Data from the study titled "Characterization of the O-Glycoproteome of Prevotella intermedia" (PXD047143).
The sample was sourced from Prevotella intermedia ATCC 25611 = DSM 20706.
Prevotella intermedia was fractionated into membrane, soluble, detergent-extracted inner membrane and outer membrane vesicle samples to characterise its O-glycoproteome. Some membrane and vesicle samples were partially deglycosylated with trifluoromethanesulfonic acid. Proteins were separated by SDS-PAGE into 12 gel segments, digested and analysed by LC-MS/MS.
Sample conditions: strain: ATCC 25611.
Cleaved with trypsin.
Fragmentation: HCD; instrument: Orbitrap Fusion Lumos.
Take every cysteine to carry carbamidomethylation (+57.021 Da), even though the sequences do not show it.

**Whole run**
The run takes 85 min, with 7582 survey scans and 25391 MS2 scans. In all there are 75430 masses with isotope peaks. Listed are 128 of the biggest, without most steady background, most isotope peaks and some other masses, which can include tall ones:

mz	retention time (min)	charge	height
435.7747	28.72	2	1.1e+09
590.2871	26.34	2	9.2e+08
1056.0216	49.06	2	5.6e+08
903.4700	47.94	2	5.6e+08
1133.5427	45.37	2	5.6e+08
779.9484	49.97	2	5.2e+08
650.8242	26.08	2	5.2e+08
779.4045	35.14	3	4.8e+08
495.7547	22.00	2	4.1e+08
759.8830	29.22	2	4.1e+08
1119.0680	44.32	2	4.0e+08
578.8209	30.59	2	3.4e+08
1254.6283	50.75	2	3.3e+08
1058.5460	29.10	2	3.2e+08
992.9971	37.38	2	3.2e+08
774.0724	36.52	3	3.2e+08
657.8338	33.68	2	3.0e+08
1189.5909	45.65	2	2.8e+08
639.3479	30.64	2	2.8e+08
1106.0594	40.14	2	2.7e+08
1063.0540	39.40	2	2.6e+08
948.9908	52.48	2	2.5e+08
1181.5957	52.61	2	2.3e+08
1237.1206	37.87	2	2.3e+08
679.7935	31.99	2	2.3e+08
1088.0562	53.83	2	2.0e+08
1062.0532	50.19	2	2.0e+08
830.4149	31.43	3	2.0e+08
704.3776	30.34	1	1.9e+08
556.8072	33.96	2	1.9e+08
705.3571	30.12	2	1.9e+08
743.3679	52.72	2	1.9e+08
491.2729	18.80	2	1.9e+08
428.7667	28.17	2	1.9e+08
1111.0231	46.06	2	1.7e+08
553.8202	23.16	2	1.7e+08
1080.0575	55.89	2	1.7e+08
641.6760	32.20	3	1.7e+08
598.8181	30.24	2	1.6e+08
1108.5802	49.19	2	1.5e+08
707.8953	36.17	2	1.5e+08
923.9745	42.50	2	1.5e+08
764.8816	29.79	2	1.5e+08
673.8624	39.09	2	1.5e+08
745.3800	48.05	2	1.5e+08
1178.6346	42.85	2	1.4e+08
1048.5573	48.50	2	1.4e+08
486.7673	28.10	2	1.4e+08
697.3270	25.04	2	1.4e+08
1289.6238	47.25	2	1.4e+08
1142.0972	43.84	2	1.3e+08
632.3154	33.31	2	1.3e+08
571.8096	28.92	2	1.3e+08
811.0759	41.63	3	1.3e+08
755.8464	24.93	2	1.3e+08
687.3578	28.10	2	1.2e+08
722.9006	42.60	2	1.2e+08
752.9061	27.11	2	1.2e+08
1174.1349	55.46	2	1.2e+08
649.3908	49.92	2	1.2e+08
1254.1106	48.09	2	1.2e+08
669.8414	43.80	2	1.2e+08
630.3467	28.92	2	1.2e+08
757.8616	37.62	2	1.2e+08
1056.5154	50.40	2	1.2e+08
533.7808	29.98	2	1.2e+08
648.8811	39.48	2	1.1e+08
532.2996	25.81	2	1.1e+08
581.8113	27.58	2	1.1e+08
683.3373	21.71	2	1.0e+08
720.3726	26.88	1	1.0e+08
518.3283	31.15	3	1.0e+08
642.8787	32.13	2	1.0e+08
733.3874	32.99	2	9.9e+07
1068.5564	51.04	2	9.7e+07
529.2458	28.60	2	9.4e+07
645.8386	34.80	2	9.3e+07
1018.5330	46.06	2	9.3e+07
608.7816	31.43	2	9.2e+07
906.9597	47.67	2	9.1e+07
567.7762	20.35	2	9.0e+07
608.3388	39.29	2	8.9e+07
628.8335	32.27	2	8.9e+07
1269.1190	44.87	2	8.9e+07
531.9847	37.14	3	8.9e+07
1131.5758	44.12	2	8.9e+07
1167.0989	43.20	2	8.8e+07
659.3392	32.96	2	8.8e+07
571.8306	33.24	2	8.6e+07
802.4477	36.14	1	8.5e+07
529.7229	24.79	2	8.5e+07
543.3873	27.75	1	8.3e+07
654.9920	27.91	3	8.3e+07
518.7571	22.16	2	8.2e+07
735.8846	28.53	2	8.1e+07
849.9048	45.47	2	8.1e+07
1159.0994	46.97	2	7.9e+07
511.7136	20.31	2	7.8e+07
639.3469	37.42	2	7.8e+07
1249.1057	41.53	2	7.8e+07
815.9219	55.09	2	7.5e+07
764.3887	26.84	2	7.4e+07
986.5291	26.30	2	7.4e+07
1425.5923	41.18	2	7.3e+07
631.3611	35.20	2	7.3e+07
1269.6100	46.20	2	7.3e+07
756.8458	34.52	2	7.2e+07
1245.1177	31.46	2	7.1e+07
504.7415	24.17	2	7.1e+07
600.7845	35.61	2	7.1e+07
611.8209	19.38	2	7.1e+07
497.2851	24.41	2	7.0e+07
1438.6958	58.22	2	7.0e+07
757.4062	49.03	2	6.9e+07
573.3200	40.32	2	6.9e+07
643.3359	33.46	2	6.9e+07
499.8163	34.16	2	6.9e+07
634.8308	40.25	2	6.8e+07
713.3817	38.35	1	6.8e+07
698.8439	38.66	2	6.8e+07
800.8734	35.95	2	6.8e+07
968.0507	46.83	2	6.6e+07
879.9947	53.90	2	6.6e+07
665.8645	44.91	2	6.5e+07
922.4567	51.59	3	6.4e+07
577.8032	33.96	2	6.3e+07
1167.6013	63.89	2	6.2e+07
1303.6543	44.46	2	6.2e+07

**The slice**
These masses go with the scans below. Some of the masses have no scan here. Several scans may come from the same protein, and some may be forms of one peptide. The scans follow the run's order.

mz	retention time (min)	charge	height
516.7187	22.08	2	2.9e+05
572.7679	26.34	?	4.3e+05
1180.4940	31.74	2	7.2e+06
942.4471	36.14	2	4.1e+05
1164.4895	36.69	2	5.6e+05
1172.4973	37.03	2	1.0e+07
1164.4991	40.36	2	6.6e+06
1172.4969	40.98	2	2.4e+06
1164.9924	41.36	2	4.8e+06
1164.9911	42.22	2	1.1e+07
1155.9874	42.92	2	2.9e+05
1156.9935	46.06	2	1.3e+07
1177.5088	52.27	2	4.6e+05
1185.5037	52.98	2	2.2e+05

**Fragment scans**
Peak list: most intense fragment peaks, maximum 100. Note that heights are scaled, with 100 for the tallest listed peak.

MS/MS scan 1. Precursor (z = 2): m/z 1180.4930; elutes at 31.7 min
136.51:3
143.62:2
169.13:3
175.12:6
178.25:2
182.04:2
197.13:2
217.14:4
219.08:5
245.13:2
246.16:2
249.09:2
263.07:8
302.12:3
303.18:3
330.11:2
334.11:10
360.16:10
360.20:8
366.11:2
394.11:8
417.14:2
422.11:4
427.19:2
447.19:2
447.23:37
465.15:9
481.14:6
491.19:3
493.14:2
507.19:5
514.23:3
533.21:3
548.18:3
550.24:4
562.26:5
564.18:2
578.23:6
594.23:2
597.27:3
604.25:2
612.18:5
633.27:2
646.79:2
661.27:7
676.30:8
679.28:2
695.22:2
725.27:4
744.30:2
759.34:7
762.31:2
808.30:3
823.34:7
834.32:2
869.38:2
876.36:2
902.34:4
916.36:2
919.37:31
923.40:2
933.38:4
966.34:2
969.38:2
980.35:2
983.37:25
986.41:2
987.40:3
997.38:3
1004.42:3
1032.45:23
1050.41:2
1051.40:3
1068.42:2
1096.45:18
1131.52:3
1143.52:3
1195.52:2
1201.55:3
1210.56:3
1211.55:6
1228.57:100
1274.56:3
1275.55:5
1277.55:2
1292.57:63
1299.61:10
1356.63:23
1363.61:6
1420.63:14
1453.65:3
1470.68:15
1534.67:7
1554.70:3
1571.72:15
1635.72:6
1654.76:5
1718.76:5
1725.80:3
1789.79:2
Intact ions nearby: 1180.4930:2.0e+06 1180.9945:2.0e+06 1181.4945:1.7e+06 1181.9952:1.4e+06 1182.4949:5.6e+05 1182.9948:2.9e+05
Plausible peptides:
  IMDM(+31.99)AMTNGAPVICM(+15.99)NDSGGAR | 0.55
  IMDMAM(+31.99)TNGAPVICM(+15.99)NDSGGAR | 0.30
The fragments leave the site open.
Marked peaks, taking the likeliest candidate: 175.12 [y1]; 217.14 [a2]; 245.13 [b2]; 246.16 [y2]; 303.18 [y3]; 360.16 [b3]; 360.20 [y4]; 366.11 [int(M(+31.99)AM)]; 447.23 [y5]; 481.14 [int(MDM(+31.99)A)]; 562.26 [y6]; 594.23 [b5]; 646.79 [y12(2+)]; 676.30 [y7]; 725.27 [b6]; 759.34 [y8-64]; 808.30 [b7-18]; 823.34 [y8]; 919.37 [y9-64]; 966.34 [y9-17]; 969.38 [a9]; 980.35 [b9-17]; 983.37 [y9]; 997.38 [b9]; 1032.45 [y10-64]; 1050.41 [b10-18]; 1051.40 [b10-17]; 1068.42 [b10]; 1096.45 [y10]; 1131.52 [y11-64]; 1195.52 [y11]; 1228.57 [y12-64]; 1274.56 [y12-18]; 1275.55 [y12-17]; 1292.57 [y12]; 1299.61 [y13-64]; 1356.63 [y14-64]; 1363.61 [y13]; 1420.63 [y14]; 1470.68 [y15-64]; 1534.67 [y15]; 1571.72 [y16-64]; 1635.72 [y16]

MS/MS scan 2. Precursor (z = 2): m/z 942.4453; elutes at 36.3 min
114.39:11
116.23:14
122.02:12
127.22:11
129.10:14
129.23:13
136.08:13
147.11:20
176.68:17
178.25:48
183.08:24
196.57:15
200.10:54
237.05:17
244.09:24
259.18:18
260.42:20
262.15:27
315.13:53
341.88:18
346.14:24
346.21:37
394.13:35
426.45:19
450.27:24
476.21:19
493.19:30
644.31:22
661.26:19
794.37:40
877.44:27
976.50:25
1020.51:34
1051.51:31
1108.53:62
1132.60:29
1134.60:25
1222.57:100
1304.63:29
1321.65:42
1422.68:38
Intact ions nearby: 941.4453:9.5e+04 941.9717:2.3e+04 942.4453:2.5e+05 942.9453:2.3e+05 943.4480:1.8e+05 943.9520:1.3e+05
Plausible peptides:
  AQDFTVNGGSLSETMAQK | 0.99
Marked peaks: 129.10 [y1-18]; 147.11 [y1]; 183.08 [b2-17]; 200.10 [b2]; 244.09 [int(QD)]; 315.13 [b3]; 346.21 [y3]; 644.31 [b6-18]; 794.37 [y7]; 1051.51 [y10]; 1108.53 [y11]; 1222.57 [y12]; 1321.65 [y13]; 1422.68 [y14]

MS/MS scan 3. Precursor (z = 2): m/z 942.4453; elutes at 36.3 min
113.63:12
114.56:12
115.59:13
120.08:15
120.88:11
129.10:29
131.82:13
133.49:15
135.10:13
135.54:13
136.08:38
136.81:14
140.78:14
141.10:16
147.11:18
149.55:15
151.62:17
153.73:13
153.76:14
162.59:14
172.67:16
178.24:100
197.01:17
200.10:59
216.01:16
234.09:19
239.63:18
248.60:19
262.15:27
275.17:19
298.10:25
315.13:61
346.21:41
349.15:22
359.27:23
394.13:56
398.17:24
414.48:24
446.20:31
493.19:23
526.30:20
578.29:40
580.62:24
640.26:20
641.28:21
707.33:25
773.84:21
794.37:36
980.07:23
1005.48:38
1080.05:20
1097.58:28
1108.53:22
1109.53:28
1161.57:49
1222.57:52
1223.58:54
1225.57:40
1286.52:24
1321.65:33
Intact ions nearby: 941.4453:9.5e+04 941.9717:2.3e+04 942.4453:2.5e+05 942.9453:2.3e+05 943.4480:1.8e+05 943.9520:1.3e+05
Same precursor as scan 2 and at about the same time. Recurring here: scan 2's b2, b3, y1, y3, y7, y11, y12 and y13.
Plausible peptides:
  AQDFTVNGGSLSETMAQK | 0.99
Marked peaks: 120.08 [immonium F]; 129.10 [y1-18]; 147.11 [y1]; 200.10 [b2]; 275.17 [y2]; 298.10 [b3-17]; 315.13 [b3]; 346.21 [y3]; 578.29 [y5]; 707.33 [y6]; 794.37 [y7]; 1108.53 [y11]; 1109.53 [y11 isotope]; 1222.57 [y12]; 1223.58 [y12 isotope]; 1321.65 [y13]

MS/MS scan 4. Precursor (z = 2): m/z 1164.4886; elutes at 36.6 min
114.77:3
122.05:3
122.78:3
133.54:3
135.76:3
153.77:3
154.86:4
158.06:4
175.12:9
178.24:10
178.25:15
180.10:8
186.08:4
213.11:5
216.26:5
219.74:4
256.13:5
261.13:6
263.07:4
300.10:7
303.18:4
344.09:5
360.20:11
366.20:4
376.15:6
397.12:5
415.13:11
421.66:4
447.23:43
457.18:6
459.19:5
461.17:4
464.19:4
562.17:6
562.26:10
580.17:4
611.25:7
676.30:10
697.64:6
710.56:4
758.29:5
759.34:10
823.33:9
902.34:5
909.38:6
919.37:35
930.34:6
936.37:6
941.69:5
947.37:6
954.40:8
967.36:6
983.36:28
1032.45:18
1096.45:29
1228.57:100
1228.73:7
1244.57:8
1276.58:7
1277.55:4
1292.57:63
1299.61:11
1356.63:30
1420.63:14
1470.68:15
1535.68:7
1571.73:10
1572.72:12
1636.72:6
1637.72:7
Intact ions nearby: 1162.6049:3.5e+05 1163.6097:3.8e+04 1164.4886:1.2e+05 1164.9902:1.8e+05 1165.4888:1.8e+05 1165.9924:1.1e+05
Plausible peptides:
  IMDMAMTNGAPVICM(+15.99)NDSGGAR | 0.90
Marked peaks: 175.12 [y1]; 303.18 [y3]; 360.20 [y4]; 447.23 [y5]; 562.26 [y6]; 676.30 [y7]; 759.34 [y8-64]; 823.33 [y8]; 919.37 [y9-64]; 947.37 [b9-18]; 983.36 [y9]; 1032.45 [y10-64]; 1096.45 [y10]; 1228.57 [y12-64]; 1292.57 [y12]; 1299.61 [y13-64]; 1356.63 [y14-64]; 1420.63 [y14]; 1470.68 [y15-64]; 1571.73 [y16-64]; 1572.72 [y16-64 isotope]

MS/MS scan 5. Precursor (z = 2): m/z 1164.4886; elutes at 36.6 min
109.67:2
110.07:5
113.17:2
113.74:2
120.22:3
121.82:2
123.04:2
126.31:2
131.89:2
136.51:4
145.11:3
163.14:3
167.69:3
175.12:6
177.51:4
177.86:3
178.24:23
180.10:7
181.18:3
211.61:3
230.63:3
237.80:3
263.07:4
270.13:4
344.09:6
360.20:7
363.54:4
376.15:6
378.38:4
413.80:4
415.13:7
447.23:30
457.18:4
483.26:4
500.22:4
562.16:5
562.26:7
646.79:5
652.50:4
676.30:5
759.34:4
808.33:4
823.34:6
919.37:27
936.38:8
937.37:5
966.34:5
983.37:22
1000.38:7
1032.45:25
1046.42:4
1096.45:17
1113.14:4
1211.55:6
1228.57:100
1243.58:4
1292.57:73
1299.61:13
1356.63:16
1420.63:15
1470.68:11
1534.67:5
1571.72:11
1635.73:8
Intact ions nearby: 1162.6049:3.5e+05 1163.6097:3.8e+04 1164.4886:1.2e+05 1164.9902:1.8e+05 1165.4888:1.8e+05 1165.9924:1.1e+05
Same precursor as scan 4 and at about the same time. Recurring here: that scan's y5, y6, y7, y8, y9, y10, y12 and y14.
Plausible peptides:
  IMDMAMTNGAPVICM(+15.99)NDSGGAR | 0.90
Marked peaks: 175.12 [y1]; 360.20 [y4]; 447.23 [y5]; 562.26 [y6]; 646.79 [y12(2+)]; 676.30 [y7]; 759.34 [y8-64]; 823.34 [y8]; 919.37 [y9-64]; 966.34 [y9-17]; 983.37 [y9]; 1032.45 [y10-64]; 1096.45 [y10]; 1228.57 [y12-64]; 1292.57 [y12]; 1299.61 [y13-64]; 1356.63 [y14-64]; 1420.63 [y14]; 1470.68 [y15-64]; 1534.67 [y15]; 1571.72 [y16-64]; 1635.73 [y16]

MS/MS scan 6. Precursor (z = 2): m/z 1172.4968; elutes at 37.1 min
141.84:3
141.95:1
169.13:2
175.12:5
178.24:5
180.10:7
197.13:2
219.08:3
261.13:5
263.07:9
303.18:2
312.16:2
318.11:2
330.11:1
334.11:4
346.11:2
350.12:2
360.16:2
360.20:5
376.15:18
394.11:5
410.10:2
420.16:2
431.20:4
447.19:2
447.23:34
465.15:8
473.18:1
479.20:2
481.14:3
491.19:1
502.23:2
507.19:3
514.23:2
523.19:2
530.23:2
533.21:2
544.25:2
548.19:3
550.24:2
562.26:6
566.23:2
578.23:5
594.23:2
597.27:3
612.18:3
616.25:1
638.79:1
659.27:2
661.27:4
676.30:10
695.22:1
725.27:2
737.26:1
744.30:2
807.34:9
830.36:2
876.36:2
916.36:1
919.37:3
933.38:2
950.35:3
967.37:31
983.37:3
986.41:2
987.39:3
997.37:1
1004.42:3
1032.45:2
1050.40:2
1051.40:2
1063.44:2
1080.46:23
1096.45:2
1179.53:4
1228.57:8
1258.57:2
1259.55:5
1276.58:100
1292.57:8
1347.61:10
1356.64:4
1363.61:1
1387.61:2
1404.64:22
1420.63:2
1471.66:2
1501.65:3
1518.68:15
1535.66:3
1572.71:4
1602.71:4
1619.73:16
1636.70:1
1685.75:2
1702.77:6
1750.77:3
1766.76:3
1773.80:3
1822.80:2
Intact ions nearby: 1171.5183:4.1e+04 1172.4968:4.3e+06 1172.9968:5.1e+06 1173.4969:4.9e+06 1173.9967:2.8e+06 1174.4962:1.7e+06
Compared with scan 4, the neutral mass is about 16.02 Da heavier. Shared peaks include scan 4's y1, y3, y4, y5, y6 and y7.
Plausible peptides:
  IM(+15.99)DMAM(+15.99)TNGAPVICMNDSGGAR | 0.70
  IM(+15.99)DM(+15.99)AMTNGAPVICMNDSGGAR | 0.30
The fragments leave the site open.
Marked peaks, taking the likeliest candidate: 175.12 [y1]; 197.13 [b2-64]; 219.08 [int(AM(+15.99))]; 261.13 [b2]; 263.07 [int(M(+15.99)D)]; 303.18 [y3]; 312.16 [b3-64]; 318.11 [int(DMA)]; 350.12 [int(MAM(+15.99))]; 360.20 [y4]; 376.15 [b3]; 394.11 [int(M(+15.99)DM)]; 420.16 [int(M(+15.99)TNG)]; 447.23 [y5]; 465.15 [int(M(+15.99)DMA)]; 479.20 [a4]; 507.19 [b4]; 514.23 [b5-64]; 544.25 [y6-18]; 550.24 [a5]; 562.26 [y6]; 578.23 [b5]; 638.79 [y12(2+)]; 659.27 [y7-17]; 661.27 [b6-64]; 676.30 [y7]; 725.27 [b6]; 807.34 [y8]; 876.36 [b8-64]; 933.38 [b9-64]; 950.35 [y9-17]; 967.37 [y9]; 997.37 [b9]; 1004.42 [b10-64]; 1050.40 [b10-18]; 1051.40 [b10-17]; 1063.44 [y10-17]; 1080.46 [y10]; 1179.53 [y11]; 1258.57 [y12-18]; 1259.55 [y12-17]; 1276.58 [y12]; 1347.61 [y13]; 1387.61 [y14-17]; 1404.64 [y14]; 1501.65 [y15-17]; 1518.68 [y15]; 1602.71 [y16-17]; 1619.73 [y16]; 1702.77 [y17-64]; 1766.76 [y17]; 1773.80 [y18-64]

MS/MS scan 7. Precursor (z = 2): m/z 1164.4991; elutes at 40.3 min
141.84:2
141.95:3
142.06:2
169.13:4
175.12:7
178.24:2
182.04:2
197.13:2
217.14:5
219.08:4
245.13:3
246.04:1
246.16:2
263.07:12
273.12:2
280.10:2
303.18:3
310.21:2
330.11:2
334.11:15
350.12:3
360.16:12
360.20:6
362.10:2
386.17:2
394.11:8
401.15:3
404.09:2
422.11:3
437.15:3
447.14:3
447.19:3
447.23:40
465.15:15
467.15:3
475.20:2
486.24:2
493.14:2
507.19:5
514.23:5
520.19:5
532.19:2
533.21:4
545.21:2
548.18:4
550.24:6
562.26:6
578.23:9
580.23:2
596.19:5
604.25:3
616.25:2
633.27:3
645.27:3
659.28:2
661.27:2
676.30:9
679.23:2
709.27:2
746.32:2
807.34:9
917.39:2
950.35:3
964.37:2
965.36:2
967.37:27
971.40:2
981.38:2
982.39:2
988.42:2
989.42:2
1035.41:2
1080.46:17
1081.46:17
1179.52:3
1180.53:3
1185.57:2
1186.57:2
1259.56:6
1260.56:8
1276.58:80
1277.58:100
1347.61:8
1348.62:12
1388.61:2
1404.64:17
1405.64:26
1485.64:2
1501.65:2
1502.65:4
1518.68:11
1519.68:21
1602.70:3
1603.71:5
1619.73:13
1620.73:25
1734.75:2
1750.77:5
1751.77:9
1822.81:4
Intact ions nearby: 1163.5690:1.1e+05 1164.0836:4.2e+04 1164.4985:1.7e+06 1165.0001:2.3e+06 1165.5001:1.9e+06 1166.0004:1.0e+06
Same precursor as scan 4, but 4 min later. A modification may sit on another residue here, which would move the fragments between the two sites. Recurring here: scan 4's y1, y3, y4, y5, y6 and y7.
Plausible peptides:
  IMDM(+15.99)AMTNGAPVICMNDSGGAR | 0.99
Marked peaks: 169.13 [int(PV-28)]; 175.12 [y1]; 197.13 [int(PV)]; 217.14 [a2]; 219.08 [int(M(+15.99)A)]; 245.13 [b2]; 246.16 [y2]; 263.07 [int(DM(+15.99))]; 273.12 [int(TNG)]; 303.18 [y3]; 310.21 [int(PVI)]; 334.11 [int(DM(+15.99)A)]; 350.12 [int(M(+15.99)AM)]; 360.16 [b3]; 360.20 [y4]; 394.11 [int(MDM(+15.99))]; 447.23 [y5]; 465.15 [int(MDM(+15.99)A)]; 507.19 [b4]; 514.23 [b5-64]; 550.24 [a5]; 562.26 [y6]; 578.23 [b5]; 645.27 [b6-64]; 659.28 [y7-17]; 676.30 [y7]; 709.27 [b6]; 746.32 [b7-64]; 807.34 [y8]; 917.39 [b9-64]; 950.35 [y9-17]; 967.37 [y9]; 981.38 [b9]; 982.39 [b9 isotope]; 988.42 [b10-64]; 989.42 [b10-64 isotope]; 1080.46 [y10]; 1081.46 [y10 isotope]; 1179.52 [y11]; 1180.53 [y11 isotope]; 1259.56 [y12-17]; 1260.56 [y12-17 isotope]; 1276.58 [y12]; 1277.58 [y12 isotope]; 1347.61 [y13]; 1348.62 [y13 isotope]; 1404.64 [y14]; 1405.64 [y14 isotope]; 1501.65 [y15-17]; 1502.65 [y15-17 isotope]; 1518.68 [y15]; 1602.70 [y16-17]; 1603.71 [y16-17 isotope]; 1619.73 [y16]; 1750.77 [y17]; 1751.77 [y17 isotope]

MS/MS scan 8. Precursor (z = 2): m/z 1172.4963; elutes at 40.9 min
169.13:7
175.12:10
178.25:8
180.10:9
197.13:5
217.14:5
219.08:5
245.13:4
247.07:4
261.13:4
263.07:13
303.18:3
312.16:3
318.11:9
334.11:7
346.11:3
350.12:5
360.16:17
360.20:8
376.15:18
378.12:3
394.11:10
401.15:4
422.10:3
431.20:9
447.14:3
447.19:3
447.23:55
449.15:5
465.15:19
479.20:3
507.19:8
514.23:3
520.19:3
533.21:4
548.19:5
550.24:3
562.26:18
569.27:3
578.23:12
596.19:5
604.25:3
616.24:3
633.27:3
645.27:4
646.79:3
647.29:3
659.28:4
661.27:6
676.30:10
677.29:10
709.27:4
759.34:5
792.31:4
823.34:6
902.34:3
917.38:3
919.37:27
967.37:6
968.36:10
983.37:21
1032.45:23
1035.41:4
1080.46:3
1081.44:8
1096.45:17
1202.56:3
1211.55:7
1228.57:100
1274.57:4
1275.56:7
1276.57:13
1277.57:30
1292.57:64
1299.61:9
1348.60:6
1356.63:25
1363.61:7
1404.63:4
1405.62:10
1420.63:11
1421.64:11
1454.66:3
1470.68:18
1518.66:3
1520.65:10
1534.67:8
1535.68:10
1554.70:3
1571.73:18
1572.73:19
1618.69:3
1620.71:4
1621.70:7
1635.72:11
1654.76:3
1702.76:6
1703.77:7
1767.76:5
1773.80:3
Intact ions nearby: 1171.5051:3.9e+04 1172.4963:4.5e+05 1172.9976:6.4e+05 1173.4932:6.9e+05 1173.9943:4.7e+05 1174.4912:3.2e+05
Relative to scan 7, the neutral mass is about 15.99 Da heavier. Shared peaks include that scan's b5, b6, y1, y3, y4, y5, y6 and y7. Moved by the same mass: that scan's b2 to 261.13, b3 to 376.15, y8 to 823.34, y9 to 983.37, y10 to 1096.45.
Plausible peptides:
  IM(+15.99)DMAMTNGAPVICM(+15.99)NDSGGAR | 0.70
  IMDM(+15.99)AMTNGAPVICM(+15.99)NDSGGAR | 0.30
The fragments leave the site open.
Marked peaks, taking the likeliest candidate: 175.12 [y1]; 197.13 [b2-64]; 261.13 [b2]; 303.18 [y3]; 312.16 [b3-64]; 318.11 [int(DMA)]; 360.20 [y4]; 376.15 [b3]; 394.11 [int(M(+15.99)DM)]; 447.23 [y5]; 449.15 [int(DMAM)]; 465.15 [int(M(+15.99)DMA)]; 479.20 [a4]; 507.19 [b4]; 514.23 [b5-64]; 550.24 [a5]; 562.26 [y6]; 578.23 [b5]; 645.27 [b6-64]; 646.79 [y12(2+)]; 647.29 [y12(2+) isotope]; 659.28 [y7-17]; 676.30 [y7]; 709.27 [b6]; 759.34 [y8-64]; 792.31 [b7-18]; 823.34 [y8]; 917.38 [b9-64]; 919.37 [y9-64]; 983.37 [y9]; 1032.45 [y10-64]; 1096.45 [y10]; 1228.57 [y12-64]; 1274.57 [y12-18]; 1275.56 [y12-17]; 1292.57 [y12]; 1299.61 [y13-64]; 1356.63 [y14-64]; 1363.61 [y13]; 1420.63 [y14]; 1421.64 [y14 isotope]; 1470.68 [y15-64]; 1534.67 [y15]; 1535.68 [y15 isotope]; 1571.73 [y16-64]; 1572.73 [y16-64 isotope]; 1618.69 [y16-17]; 1635.72 [y16]; 1702.76 [y17-64]; 1703.77 [y17-64 isotope]; 1773.80 [y18-64]

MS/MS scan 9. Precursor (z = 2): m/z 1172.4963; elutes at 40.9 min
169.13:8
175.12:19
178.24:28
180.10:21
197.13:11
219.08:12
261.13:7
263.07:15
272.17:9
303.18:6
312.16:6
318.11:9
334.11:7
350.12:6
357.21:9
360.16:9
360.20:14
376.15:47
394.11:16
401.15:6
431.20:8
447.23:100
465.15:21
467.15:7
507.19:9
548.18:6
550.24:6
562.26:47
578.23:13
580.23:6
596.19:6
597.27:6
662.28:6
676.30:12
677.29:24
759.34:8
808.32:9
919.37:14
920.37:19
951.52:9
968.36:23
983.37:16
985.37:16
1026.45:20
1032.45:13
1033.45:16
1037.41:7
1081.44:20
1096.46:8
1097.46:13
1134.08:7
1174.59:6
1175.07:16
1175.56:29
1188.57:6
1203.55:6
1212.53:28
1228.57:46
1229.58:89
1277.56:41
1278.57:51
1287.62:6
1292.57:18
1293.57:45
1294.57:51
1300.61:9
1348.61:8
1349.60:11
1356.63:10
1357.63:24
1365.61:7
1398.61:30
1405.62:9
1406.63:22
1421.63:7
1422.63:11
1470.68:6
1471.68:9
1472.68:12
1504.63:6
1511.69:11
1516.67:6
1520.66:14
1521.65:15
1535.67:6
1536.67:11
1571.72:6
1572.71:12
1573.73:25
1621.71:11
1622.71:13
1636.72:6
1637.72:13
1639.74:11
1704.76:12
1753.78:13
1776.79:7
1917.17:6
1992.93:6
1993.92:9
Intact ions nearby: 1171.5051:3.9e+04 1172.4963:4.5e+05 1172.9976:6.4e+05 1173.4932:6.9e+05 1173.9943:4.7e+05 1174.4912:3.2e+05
Relative to scan 7, the neutral mass is about 15.99 Da heavier. The peaks in common include that scan's b4, b5, y1, y3, y4, y5, y6 and y7. Moved by the same mass: scan 7's b2 to 261.13, b3 to 376.15, y9 to 983.37, y10 to 1096.46, y12 to 1292.57.
Plausible peptides:
  IM(+15.99)DMAMTNGAPVICM(+15.99)NDSGGAR | 0.95
Marked peaks: 175.12 [y1]; 197.13 [b2-64]; 261.13 [b2]; 303.18 [y3]; 312.16 [b3-64]; 318.11 [int(DMA)]; 360.20 [y4]; 376.15 [b3]; 394.11 [int(M(+15.99)DM)]; 447.23 [y5]; 465.15 [int(M(+15.99)DMA)]; 507.19 [b4]; 550.24 [a5]; 562.26 [y6]; 578.23 [b5]; 676.30 [y7]; 759.34 [y8-64]; 919.37 [y9-64]; 983.37 [y9]; 1032.45 [y10-64]; 1033.45 [y10-64 isotope]; 1096.46 [y10]; 1228.57 [y12-64]; 1292.57 [y12]; 1356.63 [y14-64]; 1470.68 [y15-64]; 1471.68 [y15-64 isotope]; 1472.68 [y15-64 2nd isotope]; 1504.63 [b14-17]; 1516.67 [y15-18]; 1521.65 [b14]; 1571.72 [y16-64]; 1572.71 [y16-64 isotope]

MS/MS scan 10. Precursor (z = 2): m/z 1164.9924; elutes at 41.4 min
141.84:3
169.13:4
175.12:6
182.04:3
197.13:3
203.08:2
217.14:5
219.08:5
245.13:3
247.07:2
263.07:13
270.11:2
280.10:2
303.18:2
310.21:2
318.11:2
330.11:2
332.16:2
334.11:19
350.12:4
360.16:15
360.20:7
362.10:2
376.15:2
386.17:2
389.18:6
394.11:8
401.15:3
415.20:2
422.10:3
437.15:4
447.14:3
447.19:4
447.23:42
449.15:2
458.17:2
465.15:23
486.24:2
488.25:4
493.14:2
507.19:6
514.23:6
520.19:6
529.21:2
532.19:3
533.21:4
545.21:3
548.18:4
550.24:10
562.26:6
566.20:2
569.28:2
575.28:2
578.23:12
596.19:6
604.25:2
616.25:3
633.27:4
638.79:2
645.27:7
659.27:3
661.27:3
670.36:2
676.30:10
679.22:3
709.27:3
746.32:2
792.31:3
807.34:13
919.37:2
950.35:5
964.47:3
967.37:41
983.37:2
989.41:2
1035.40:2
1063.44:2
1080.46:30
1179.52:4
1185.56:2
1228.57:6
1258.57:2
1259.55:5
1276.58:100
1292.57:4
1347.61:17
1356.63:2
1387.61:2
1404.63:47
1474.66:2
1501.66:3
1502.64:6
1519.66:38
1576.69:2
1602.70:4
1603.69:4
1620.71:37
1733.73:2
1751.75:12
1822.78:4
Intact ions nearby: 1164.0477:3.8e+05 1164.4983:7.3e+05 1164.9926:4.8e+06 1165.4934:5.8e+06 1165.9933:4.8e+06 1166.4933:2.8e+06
Compared with scan 7, the neutral mass is about 0.99 Da heavier. Shared peaks include scan 7's y7, y8, y9, y10, y11, y12, y13 and y14. Shifted by that mass: that scan's y15 to 1519.66, y16 to 1620.71, y17 to 1751.75.
Plausible peptides:
  IMDM(+15.99)AMTN(+0.98)GAPVICMNDSGGAR | 0.98
Marked peaks: 169.13 [int(PV-28)]; 175.12 [y1]; 197.13 [int(PV)]; 203.08 [int(AM)]; 217.14 [a2]; 219.08 [int(M(+15.99)A)]; 245.13 [b2]; 247.07 [int(MD)]; 263.07 [int(DM(+15.99))]; 303.18 [y3]; 310.21 [int(PVI)]; 332.16 [a3]; 334.11 [int(DM(+15.99)A)]; 350.12 [int(M(+15.99)AM)]; 360.16 [b3]; 360.20 [y4]; 394.11 [int(MDM(+15.99))]; 447.23 [y5]; 465.15 [int(MDM(+15.99)A)]; 507.19 [b4]; 514.23 [b5-64]; 550.24 [a5]; 562.26 [y6]; 578.23 [b5]; 638.79 [y12(2+)]; 645.27 [b6-64]; 659.27 [y7-17]; 676.30 [y7]; 709.27 [b6]; 746.32 [b7-64]; 792.31 [b7-18]; 807.34 [y8]; 950.35 [y9-17]; 967.37 [y9]; 989.41 [b10-64]; 1035.40 [b10-18]; 1063.44 [y10-17]; 1080.46 [y10]; 1179.52 [y11]; 1258.57 [y12-18]; 1259.55 [y12-17]; 1276.58 [y12]; 1347.61 [y13]; 1387.61 [y14-17]; 1404.63 [y14]; 1501.66 [y15-18]; 1502.64 [y15-17]; 1519.66 [y15]; 1602.70 [y16-18]; 1603.69 [y16-17]; 1620.71 [y16]; 1733.73 [y17-18]; 1751.75 [y17]; 1822.78 [y18]

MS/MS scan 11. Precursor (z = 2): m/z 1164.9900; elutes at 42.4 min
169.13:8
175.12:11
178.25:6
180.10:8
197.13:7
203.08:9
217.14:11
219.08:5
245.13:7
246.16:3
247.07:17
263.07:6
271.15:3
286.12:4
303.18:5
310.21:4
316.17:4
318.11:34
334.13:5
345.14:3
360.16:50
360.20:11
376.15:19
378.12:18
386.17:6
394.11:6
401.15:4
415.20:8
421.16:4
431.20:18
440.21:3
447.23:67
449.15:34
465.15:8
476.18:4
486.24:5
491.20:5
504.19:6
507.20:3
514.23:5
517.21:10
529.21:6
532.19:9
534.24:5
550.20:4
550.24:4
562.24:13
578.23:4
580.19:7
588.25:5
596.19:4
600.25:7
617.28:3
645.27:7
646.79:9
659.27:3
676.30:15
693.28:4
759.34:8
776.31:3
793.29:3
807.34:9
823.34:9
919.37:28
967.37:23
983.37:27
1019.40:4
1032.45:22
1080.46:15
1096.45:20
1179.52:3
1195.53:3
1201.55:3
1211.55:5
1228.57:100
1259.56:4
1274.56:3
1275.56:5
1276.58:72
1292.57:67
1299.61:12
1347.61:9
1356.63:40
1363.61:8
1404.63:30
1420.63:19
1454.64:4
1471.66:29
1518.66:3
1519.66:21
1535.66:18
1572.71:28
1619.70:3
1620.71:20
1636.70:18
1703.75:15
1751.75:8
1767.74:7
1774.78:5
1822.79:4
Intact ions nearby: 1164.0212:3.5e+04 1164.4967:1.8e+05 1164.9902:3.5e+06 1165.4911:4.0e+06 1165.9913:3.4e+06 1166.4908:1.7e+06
The same precursor as scan 10. A modification may sit on another residue here, which would move the fragments between the two sites. Shared peaks include scan 10's b2, b3, y1, y3, y4, y5 and y7.
Plausible peptides:
  IMDMAMTN(+0.98)GAPVICM(+15.99)NDSGGAR | 0.95
Marked peaks: 175.12 [y1]; 217.14 [a2]; 245.13 [b2]; 246.16 [y2]; 303.18 [y3]; 310.21 [int(PVI)]; 318.11 [int(DMA)]; 334.13 [int(MAM)]; 345.14 [int(TN(+0.98)GA)]; 360.16 [b3]; 360.20 [y4]; 378.12 [int(MDM)]; 421.16 [int(ICM(+15.99))]; 447.23 [y5]; 449.15 [int(MDMA)]; 491.20 [b4]; 534.24 [a5]; 562.24 [b5]; 617.28 [int(PVICM(+15.99))]; 646.79 [y12(2+)]; 659.27 [y7-17]; 676.30 [y7]; 693.28 [b6]; 759.34 [y8-64]; 776.31 [b7-18]; 823.34 [y8]; 919.37 [y9-64]; 983.37 [y9]; 1019.40 [b10-18]; 1032.45 [y10-64]; 1096.45 [y10]; 1195.53 [y11]; 1228.57 [y12-64]; 1274.56 [y12-18]; 1275.56 [y12-18 isotope]; 1292.57 [y12]; 1299.61 [y13-64]; 1356.63 [y14-64]; 1363.61 [y13]; 1420.63 [y14]; 1471.66 [y15-64]; 1535.66 [y15]; 1572.71 [y16-64]; 1636.70 [y16]; 1703.75 [y17-64]; 1774.78 [y18-64]

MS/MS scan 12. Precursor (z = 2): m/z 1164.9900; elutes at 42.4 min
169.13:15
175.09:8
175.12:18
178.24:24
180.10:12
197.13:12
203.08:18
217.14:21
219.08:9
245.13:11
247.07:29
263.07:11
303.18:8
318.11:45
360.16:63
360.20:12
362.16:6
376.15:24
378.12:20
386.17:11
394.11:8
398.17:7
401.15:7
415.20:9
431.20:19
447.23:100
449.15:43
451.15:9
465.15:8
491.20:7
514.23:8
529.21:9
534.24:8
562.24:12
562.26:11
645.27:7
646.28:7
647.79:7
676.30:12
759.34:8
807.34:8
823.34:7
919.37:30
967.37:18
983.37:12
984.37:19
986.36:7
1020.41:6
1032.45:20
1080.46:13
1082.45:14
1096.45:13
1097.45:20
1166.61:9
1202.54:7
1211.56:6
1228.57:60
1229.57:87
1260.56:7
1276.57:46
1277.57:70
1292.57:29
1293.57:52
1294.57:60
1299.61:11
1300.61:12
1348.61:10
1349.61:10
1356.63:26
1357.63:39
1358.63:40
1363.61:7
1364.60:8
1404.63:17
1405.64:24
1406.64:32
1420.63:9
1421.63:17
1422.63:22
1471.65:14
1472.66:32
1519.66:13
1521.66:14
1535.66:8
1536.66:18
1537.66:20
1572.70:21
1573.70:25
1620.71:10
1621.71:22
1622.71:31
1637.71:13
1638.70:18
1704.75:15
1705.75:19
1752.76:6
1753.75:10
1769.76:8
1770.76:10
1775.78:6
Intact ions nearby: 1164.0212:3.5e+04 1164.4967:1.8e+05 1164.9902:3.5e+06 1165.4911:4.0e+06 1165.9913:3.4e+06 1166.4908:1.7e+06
Plausible peptides:
  IMDMAMTN(+0.98)GAPVICM(+15.99)NDSGGAR | 0.40
Marked peaks: 175.12 [y1]; 217.14 [a2]; 245.13 [b2]; 303.18 [y3]; 360.16 [b3]; 360.20 [y4]; 447.23 [y5]; 491.20 [b4]; 534.24 [a5]; 562.24 [b5]; 562.26 [y6]; 676.30 [y7]; 759.34 [y8-64]; 823.34 [y8]; 919.37 [y9-64]; 983.37 [y9]; 1032.45 [y10-64]; 1096.45 [y10]; 1228.57 [y12-64]; 1229.57 [y12-64 isotope]; 1292.57 [y12]; 1299.61 [y13-64]; 1300.61 [y13-64 isotope]; 1356.63 [y14-64]; 1357.63 [y14-64 isotope]; 1358.63 [y14-64 2nd isotope]; 1363.61 [y13]; 1420.63 [y14]; 1471.65 [y15-64]; 1535.66 [y15]; 1572.70 [y16-64]; 1573.70 [y16-64 isotope]

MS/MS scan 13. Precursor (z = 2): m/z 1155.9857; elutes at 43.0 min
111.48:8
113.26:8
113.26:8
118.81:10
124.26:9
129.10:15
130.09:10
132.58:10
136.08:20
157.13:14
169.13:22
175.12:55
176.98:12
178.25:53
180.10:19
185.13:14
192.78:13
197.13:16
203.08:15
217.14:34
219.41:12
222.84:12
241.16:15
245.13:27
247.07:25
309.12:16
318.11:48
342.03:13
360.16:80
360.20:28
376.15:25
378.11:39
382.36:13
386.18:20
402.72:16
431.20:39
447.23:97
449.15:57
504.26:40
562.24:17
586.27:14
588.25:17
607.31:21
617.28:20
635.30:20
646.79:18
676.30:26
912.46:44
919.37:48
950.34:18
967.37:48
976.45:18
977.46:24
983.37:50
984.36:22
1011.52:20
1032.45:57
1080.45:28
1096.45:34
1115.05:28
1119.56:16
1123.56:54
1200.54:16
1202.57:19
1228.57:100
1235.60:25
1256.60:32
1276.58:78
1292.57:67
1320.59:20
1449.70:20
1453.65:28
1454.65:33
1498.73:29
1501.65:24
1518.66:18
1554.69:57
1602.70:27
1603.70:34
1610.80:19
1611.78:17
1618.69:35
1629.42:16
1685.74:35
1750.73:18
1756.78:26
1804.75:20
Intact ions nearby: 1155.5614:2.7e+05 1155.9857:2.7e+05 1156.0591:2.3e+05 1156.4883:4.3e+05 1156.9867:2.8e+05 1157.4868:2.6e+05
Against scan 4, this peptide measures about 17.01 Da lighter. Recurring here: that scan's y1, y4, y5 and y7.
Plausible peptides:
  IMDMAM(+15.99)TN(-17.03)GAPVICMNDSGGAR | 0.55
  IMDMAMTN(-17.03)GAPVICM(+15.99)NDSGGAR | 0.15
The fragments leave the site open.
Marked peaks, taking the likeliest candidate: 175.12 [y1]; 217.14 [a2]; 245.13 [b2]; 318.11 [int(DMA)]; 360.16 [b3]; 360.20 [y4]; 378.11 [int(MDM)]; 447.23 [y5]; 449.15 [int(MDMA)]; 562.24 [b5]; 676.30 [y7]; 950.34 [y9-17]; 967.37 [y9]; 1080.45 [y10]; 1276.58 [y12]; 1501.65 [y15]; 1602.70 [y16]; 1603.70 [y16 isotope]; 1685.74 [y17-64]; 1756.78 [y18-64]

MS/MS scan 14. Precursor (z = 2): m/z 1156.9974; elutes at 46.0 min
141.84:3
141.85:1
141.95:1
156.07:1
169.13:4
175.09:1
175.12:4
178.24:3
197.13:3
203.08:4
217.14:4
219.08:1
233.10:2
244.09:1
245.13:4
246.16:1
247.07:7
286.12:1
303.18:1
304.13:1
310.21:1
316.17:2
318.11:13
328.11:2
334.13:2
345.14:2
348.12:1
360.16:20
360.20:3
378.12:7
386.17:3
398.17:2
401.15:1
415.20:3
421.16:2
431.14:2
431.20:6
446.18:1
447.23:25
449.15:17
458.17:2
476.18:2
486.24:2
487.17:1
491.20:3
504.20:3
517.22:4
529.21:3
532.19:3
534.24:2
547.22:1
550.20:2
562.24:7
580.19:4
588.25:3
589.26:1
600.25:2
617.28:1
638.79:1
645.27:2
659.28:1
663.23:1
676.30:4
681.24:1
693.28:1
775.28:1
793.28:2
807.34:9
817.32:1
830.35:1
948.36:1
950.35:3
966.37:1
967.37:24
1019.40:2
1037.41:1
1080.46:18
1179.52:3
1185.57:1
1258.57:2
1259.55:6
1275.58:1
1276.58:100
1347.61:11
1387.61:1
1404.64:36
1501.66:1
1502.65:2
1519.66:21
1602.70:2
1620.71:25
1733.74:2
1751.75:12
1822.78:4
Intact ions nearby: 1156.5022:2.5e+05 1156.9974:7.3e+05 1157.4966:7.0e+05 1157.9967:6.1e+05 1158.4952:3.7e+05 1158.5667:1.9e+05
Relative to scan 11, this peptide measures about 15.99 Da lighter. The peaks in common include that scan's b5, b6, y1, y2, y3, y4, y5 and y7. Shifted by that mass: that scan's y8 to 807.34, y9 to 967.37, y10 to 1080.46, y11 to 1179.52, y12 to 1276.58.
Plausible peptides:
  IMDMAMTN(+0.98)GAPVICMNDSGGAR | 0.99
Marked peaks: 169.13 [int(PV-28)]; 175.09 [int(MA-28)]; 175.12 [y1]; 197.13 [int(PV)]; 203.08 [int(MA)]; 217.14 [a2]; 219.08 [int(MD-28)]; 233.10 [int(MT)]; 244.09 [int(N(+0.98)GA)]; 245.13 [b2]; 246.16 [y2]; 247.07 [int(MD)]; 286.12 [int(AMT-18)]; 303.18 [y3]; 304.13 [int(AMT)]; 310.21 [int(PVI)]; 318.11 [int(DMA)]; 334.13 [int(MAM)]; 345.14 [int(TN(+0.98)GA)]; 348.12 [int(MTN(+0.98))]; 360.16 [b3]; 360.20 [y4]; 378.12 [int(MDM)]; 447.23 [y5]; 449.15 [int(MDMA)]; 491.20 [b4]; 534.24 [a5]; 562.24 [b5]; 638.79 [y12(2+)]; 659.28 [y7-17]; 676.30 [y7]; 693.28 [b6]; 807.34 [y8]; 948.36 [b9-18]; 950.35 [y9-17]; 966.37 [b9]; 967.37 [y9]; 1019.40 [b10-18]; 1037.41 [b10]; 1080.46 [y10]; 1179.52 [y11]; 1258.57 [y12-18]; 1259.55 [y12-17]; 1276.58 [y12]; 1347.61 [y13]; 1387.61 [y14-17]; 1404.64 [y14]; 1501.66 [y15-18]; 1502.65 [y15-17]; 1519.66 [y15]; 1602.70 [y16-18]; 1620.71 [y16]; 1822.78 [y18]

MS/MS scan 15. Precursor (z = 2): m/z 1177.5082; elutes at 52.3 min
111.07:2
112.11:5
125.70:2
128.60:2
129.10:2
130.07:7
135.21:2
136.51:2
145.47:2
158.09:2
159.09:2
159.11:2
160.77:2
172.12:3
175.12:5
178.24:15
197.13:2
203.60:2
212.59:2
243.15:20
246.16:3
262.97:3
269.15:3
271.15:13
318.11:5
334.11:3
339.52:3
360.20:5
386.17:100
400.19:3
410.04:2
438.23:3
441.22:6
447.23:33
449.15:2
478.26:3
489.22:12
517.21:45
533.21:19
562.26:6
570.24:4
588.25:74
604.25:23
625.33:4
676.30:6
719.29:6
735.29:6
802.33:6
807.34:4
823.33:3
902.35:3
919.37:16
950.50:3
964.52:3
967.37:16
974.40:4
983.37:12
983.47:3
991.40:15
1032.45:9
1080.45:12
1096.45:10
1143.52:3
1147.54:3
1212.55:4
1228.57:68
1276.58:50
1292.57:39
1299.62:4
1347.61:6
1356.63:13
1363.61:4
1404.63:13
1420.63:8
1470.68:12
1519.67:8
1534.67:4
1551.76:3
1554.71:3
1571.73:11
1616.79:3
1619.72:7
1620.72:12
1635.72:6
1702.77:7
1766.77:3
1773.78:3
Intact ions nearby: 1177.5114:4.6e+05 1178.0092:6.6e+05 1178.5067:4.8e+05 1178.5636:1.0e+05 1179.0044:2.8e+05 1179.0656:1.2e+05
Against scan 9, this peptide measures about 10.02 Da heavier. Shared peaks include that scan's y1, y4, y5, y6, y7, y9, y10 and y12. Shifted by that mass: scan 9's b2 to 271.15, b3 to 386.17, b4 to 517.21, b5 to 588.25.
Plausible peptides:
  (+26.02)-IMDMAMTNGAPVICM(+15.99)NDSGGAR | 0.85
  (+26.02)-IMDMAMTNGAP(+15.99)VICMNDSGGAR | 0.05
The fragments leave the site open.
Marked peaks, taking the likeliest candidate: 112.11 [a1]; 158.09 [y1-17]; 175.12 [y1]; 197.13 [int(PV)]; 243.15 [a2]; 246.16 [y2]; 271.15 [b2]; 318.11 [int(DMA)]; 360.20 [y4]; 386.17 [b3]; 447.23 [y5]; 489.22 [a4]; 517.21 [b4]; 562.26 [y6]; 570.24 [b5-18]; 588.25 [b5]; 676.30 [y7]; 719.29 [b6]; 802.33 [b7-18]; 823.33 [y8]; 919.37 [y9-64]; 983.37 [y9]; 991.40 [b9]; 1032.45 [y10-64]; 1096.45 [y10]; 1228.57 [y12-64]; 1292.57 [y12]; 1299.62 [y13-64]; 1356.63 [y14-64]; 1363.61 [y13]; 1420.63 [y14]; 1470.68 [y15-64]; 1534.67 [y15]; 1571.73 [y16-64]; 1635.72 [y16]; 1702.77 [y17-64]; 1766.77 [y17]

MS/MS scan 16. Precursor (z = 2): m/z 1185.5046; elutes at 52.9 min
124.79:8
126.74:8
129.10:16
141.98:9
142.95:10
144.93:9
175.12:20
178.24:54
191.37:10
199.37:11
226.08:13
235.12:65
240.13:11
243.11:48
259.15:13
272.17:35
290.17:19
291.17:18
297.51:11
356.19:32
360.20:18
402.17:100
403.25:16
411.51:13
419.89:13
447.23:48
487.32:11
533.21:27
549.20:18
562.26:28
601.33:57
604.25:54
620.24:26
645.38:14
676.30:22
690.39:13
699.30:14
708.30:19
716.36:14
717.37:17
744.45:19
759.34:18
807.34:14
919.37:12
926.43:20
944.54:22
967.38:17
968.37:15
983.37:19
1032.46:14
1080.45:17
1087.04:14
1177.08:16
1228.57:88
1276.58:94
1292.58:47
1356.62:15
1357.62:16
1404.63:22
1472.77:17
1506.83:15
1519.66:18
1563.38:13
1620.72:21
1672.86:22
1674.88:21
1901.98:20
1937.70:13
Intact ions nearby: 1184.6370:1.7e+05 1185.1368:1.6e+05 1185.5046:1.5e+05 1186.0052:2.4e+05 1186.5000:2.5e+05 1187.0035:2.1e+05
Compared with scan 9, the neutral mass is about 26.02 Da heavier. The peaks in common include that scan's y1, y4, y5, y6 and y7. Moved by the same mass: scan 9's b3 to 402.17, b4 to 533.21, b5 to 604.25.
Plausible peptides:
  (+42.01)-IMDMAM(+15.99)TNGAPVICMNDSGGAR | 0.80
  (+42.01)-IMDM(+15.99)AMTNGAPVICMNDSGGAR | 0.10
The fragments leave the site open.
Marked peaks, taking the likeliest candidate: 175.12 [y1]; 243.11 [int(NGA)]; 259.15 [a2]; 360.20 [y4]; 402.17 [b3]; 447.23 [y5]; 533.21 [b4]; 562.26 [y6]; 604.25 [b5]; 676.30 [y7]; 807.34 [y8]; 967.38 [y9]; 1080.45 [y10]; 1276.58 [y12]; 1404.63 [y14]

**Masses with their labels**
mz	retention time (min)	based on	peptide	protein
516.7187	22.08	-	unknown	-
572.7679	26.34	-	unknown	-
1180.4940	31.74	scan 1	IMDM(+31.99)AMTNGAPVICM(+15.99)NDSGGAR (site uncertain)	Propionyl-CoA carboxylase beta chain (A0A2D3L4R1)
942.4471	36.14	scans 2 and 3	AQDFTVNGGSLSETMAQK	Propionyl-CoA carboxylase beta chain (A0A2D3L4R1)
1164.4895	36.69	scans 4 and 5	IMDMAMTNGAPVICM(+15.99)NDSGGAR	Propionyl-CoA carboxylase beta chain (A0A2D3L4R1)
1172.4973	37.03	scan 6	IM(+15.99)DMAM(+15.99)TNGAPVICMNDSGGAR (site uncertain)	Propionyl-CoA carboxylase beta chain (A0A2D3L4R1)
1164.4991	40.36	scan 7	IMDM(+15.99)AMTNGAPVICMNDSGGAR	Propionyl-CoA carboxylase beta chain (A0A2D3L4R1)
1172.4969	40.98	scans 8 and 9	IM(+15.99)DMAMTNGAPVICM(+15.99)NDSGGAR	Propionyl-CoA carboxylase beta chain (A0A2D3L4R1)
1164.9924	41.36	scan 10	IMDM(+15.99)AMTN(+0.98)GAPVICMNDSGGAR	Propionyl-CoA carboxylase beta chain (A0A2D3L4R1)
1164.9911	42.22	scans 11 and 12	IMDMAMTN(+0.98)GAPVICM(+15.99)NDSGGAR	Propionyl-CoA carboxylase beta chain (A0A2D3L4R1)
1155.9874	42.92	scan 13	IMDMAM(+15.99)TN(-17.03)GAPVICMNDSGGAR (uncertain)	Propionyl-CoA carboxylase beta chain (A0A2D3L4R1), if the peptide is right
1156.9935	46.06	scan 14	IMDMAMTN(+0.98)GAPVICMNDSGGAR	Propionyl-CoA carboxylase beta chain (A0A2D3L4R1)
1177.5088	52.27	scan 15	(+26.02)-IMDMAMTNGAPVICM(+15.99)NDSGGAR (site uncertain)	Propionyl-CoA carboxylase beta chain (A0A2D3L4R1)
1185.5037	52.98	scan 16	(+42.01)-IMDMAM(+15.99)TNGAPVICMNDSGGAR (site uncertain)	Propionyl-CoA carboxylase beta chain (A0A2D3L4R1)

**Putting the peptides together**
- Scans 1, 2, 3, 4, 5, 6, 7, 8, 9, 10, 11, 14, 15 and 16: 2 peptides of Propionyl-CoA carboxylase beta chain (CTM62_01615, A0A2D3L4R1). These scans cover residues 93-110 and 114-135 of its 521 residues. Scans 12 and 13 may belong here too.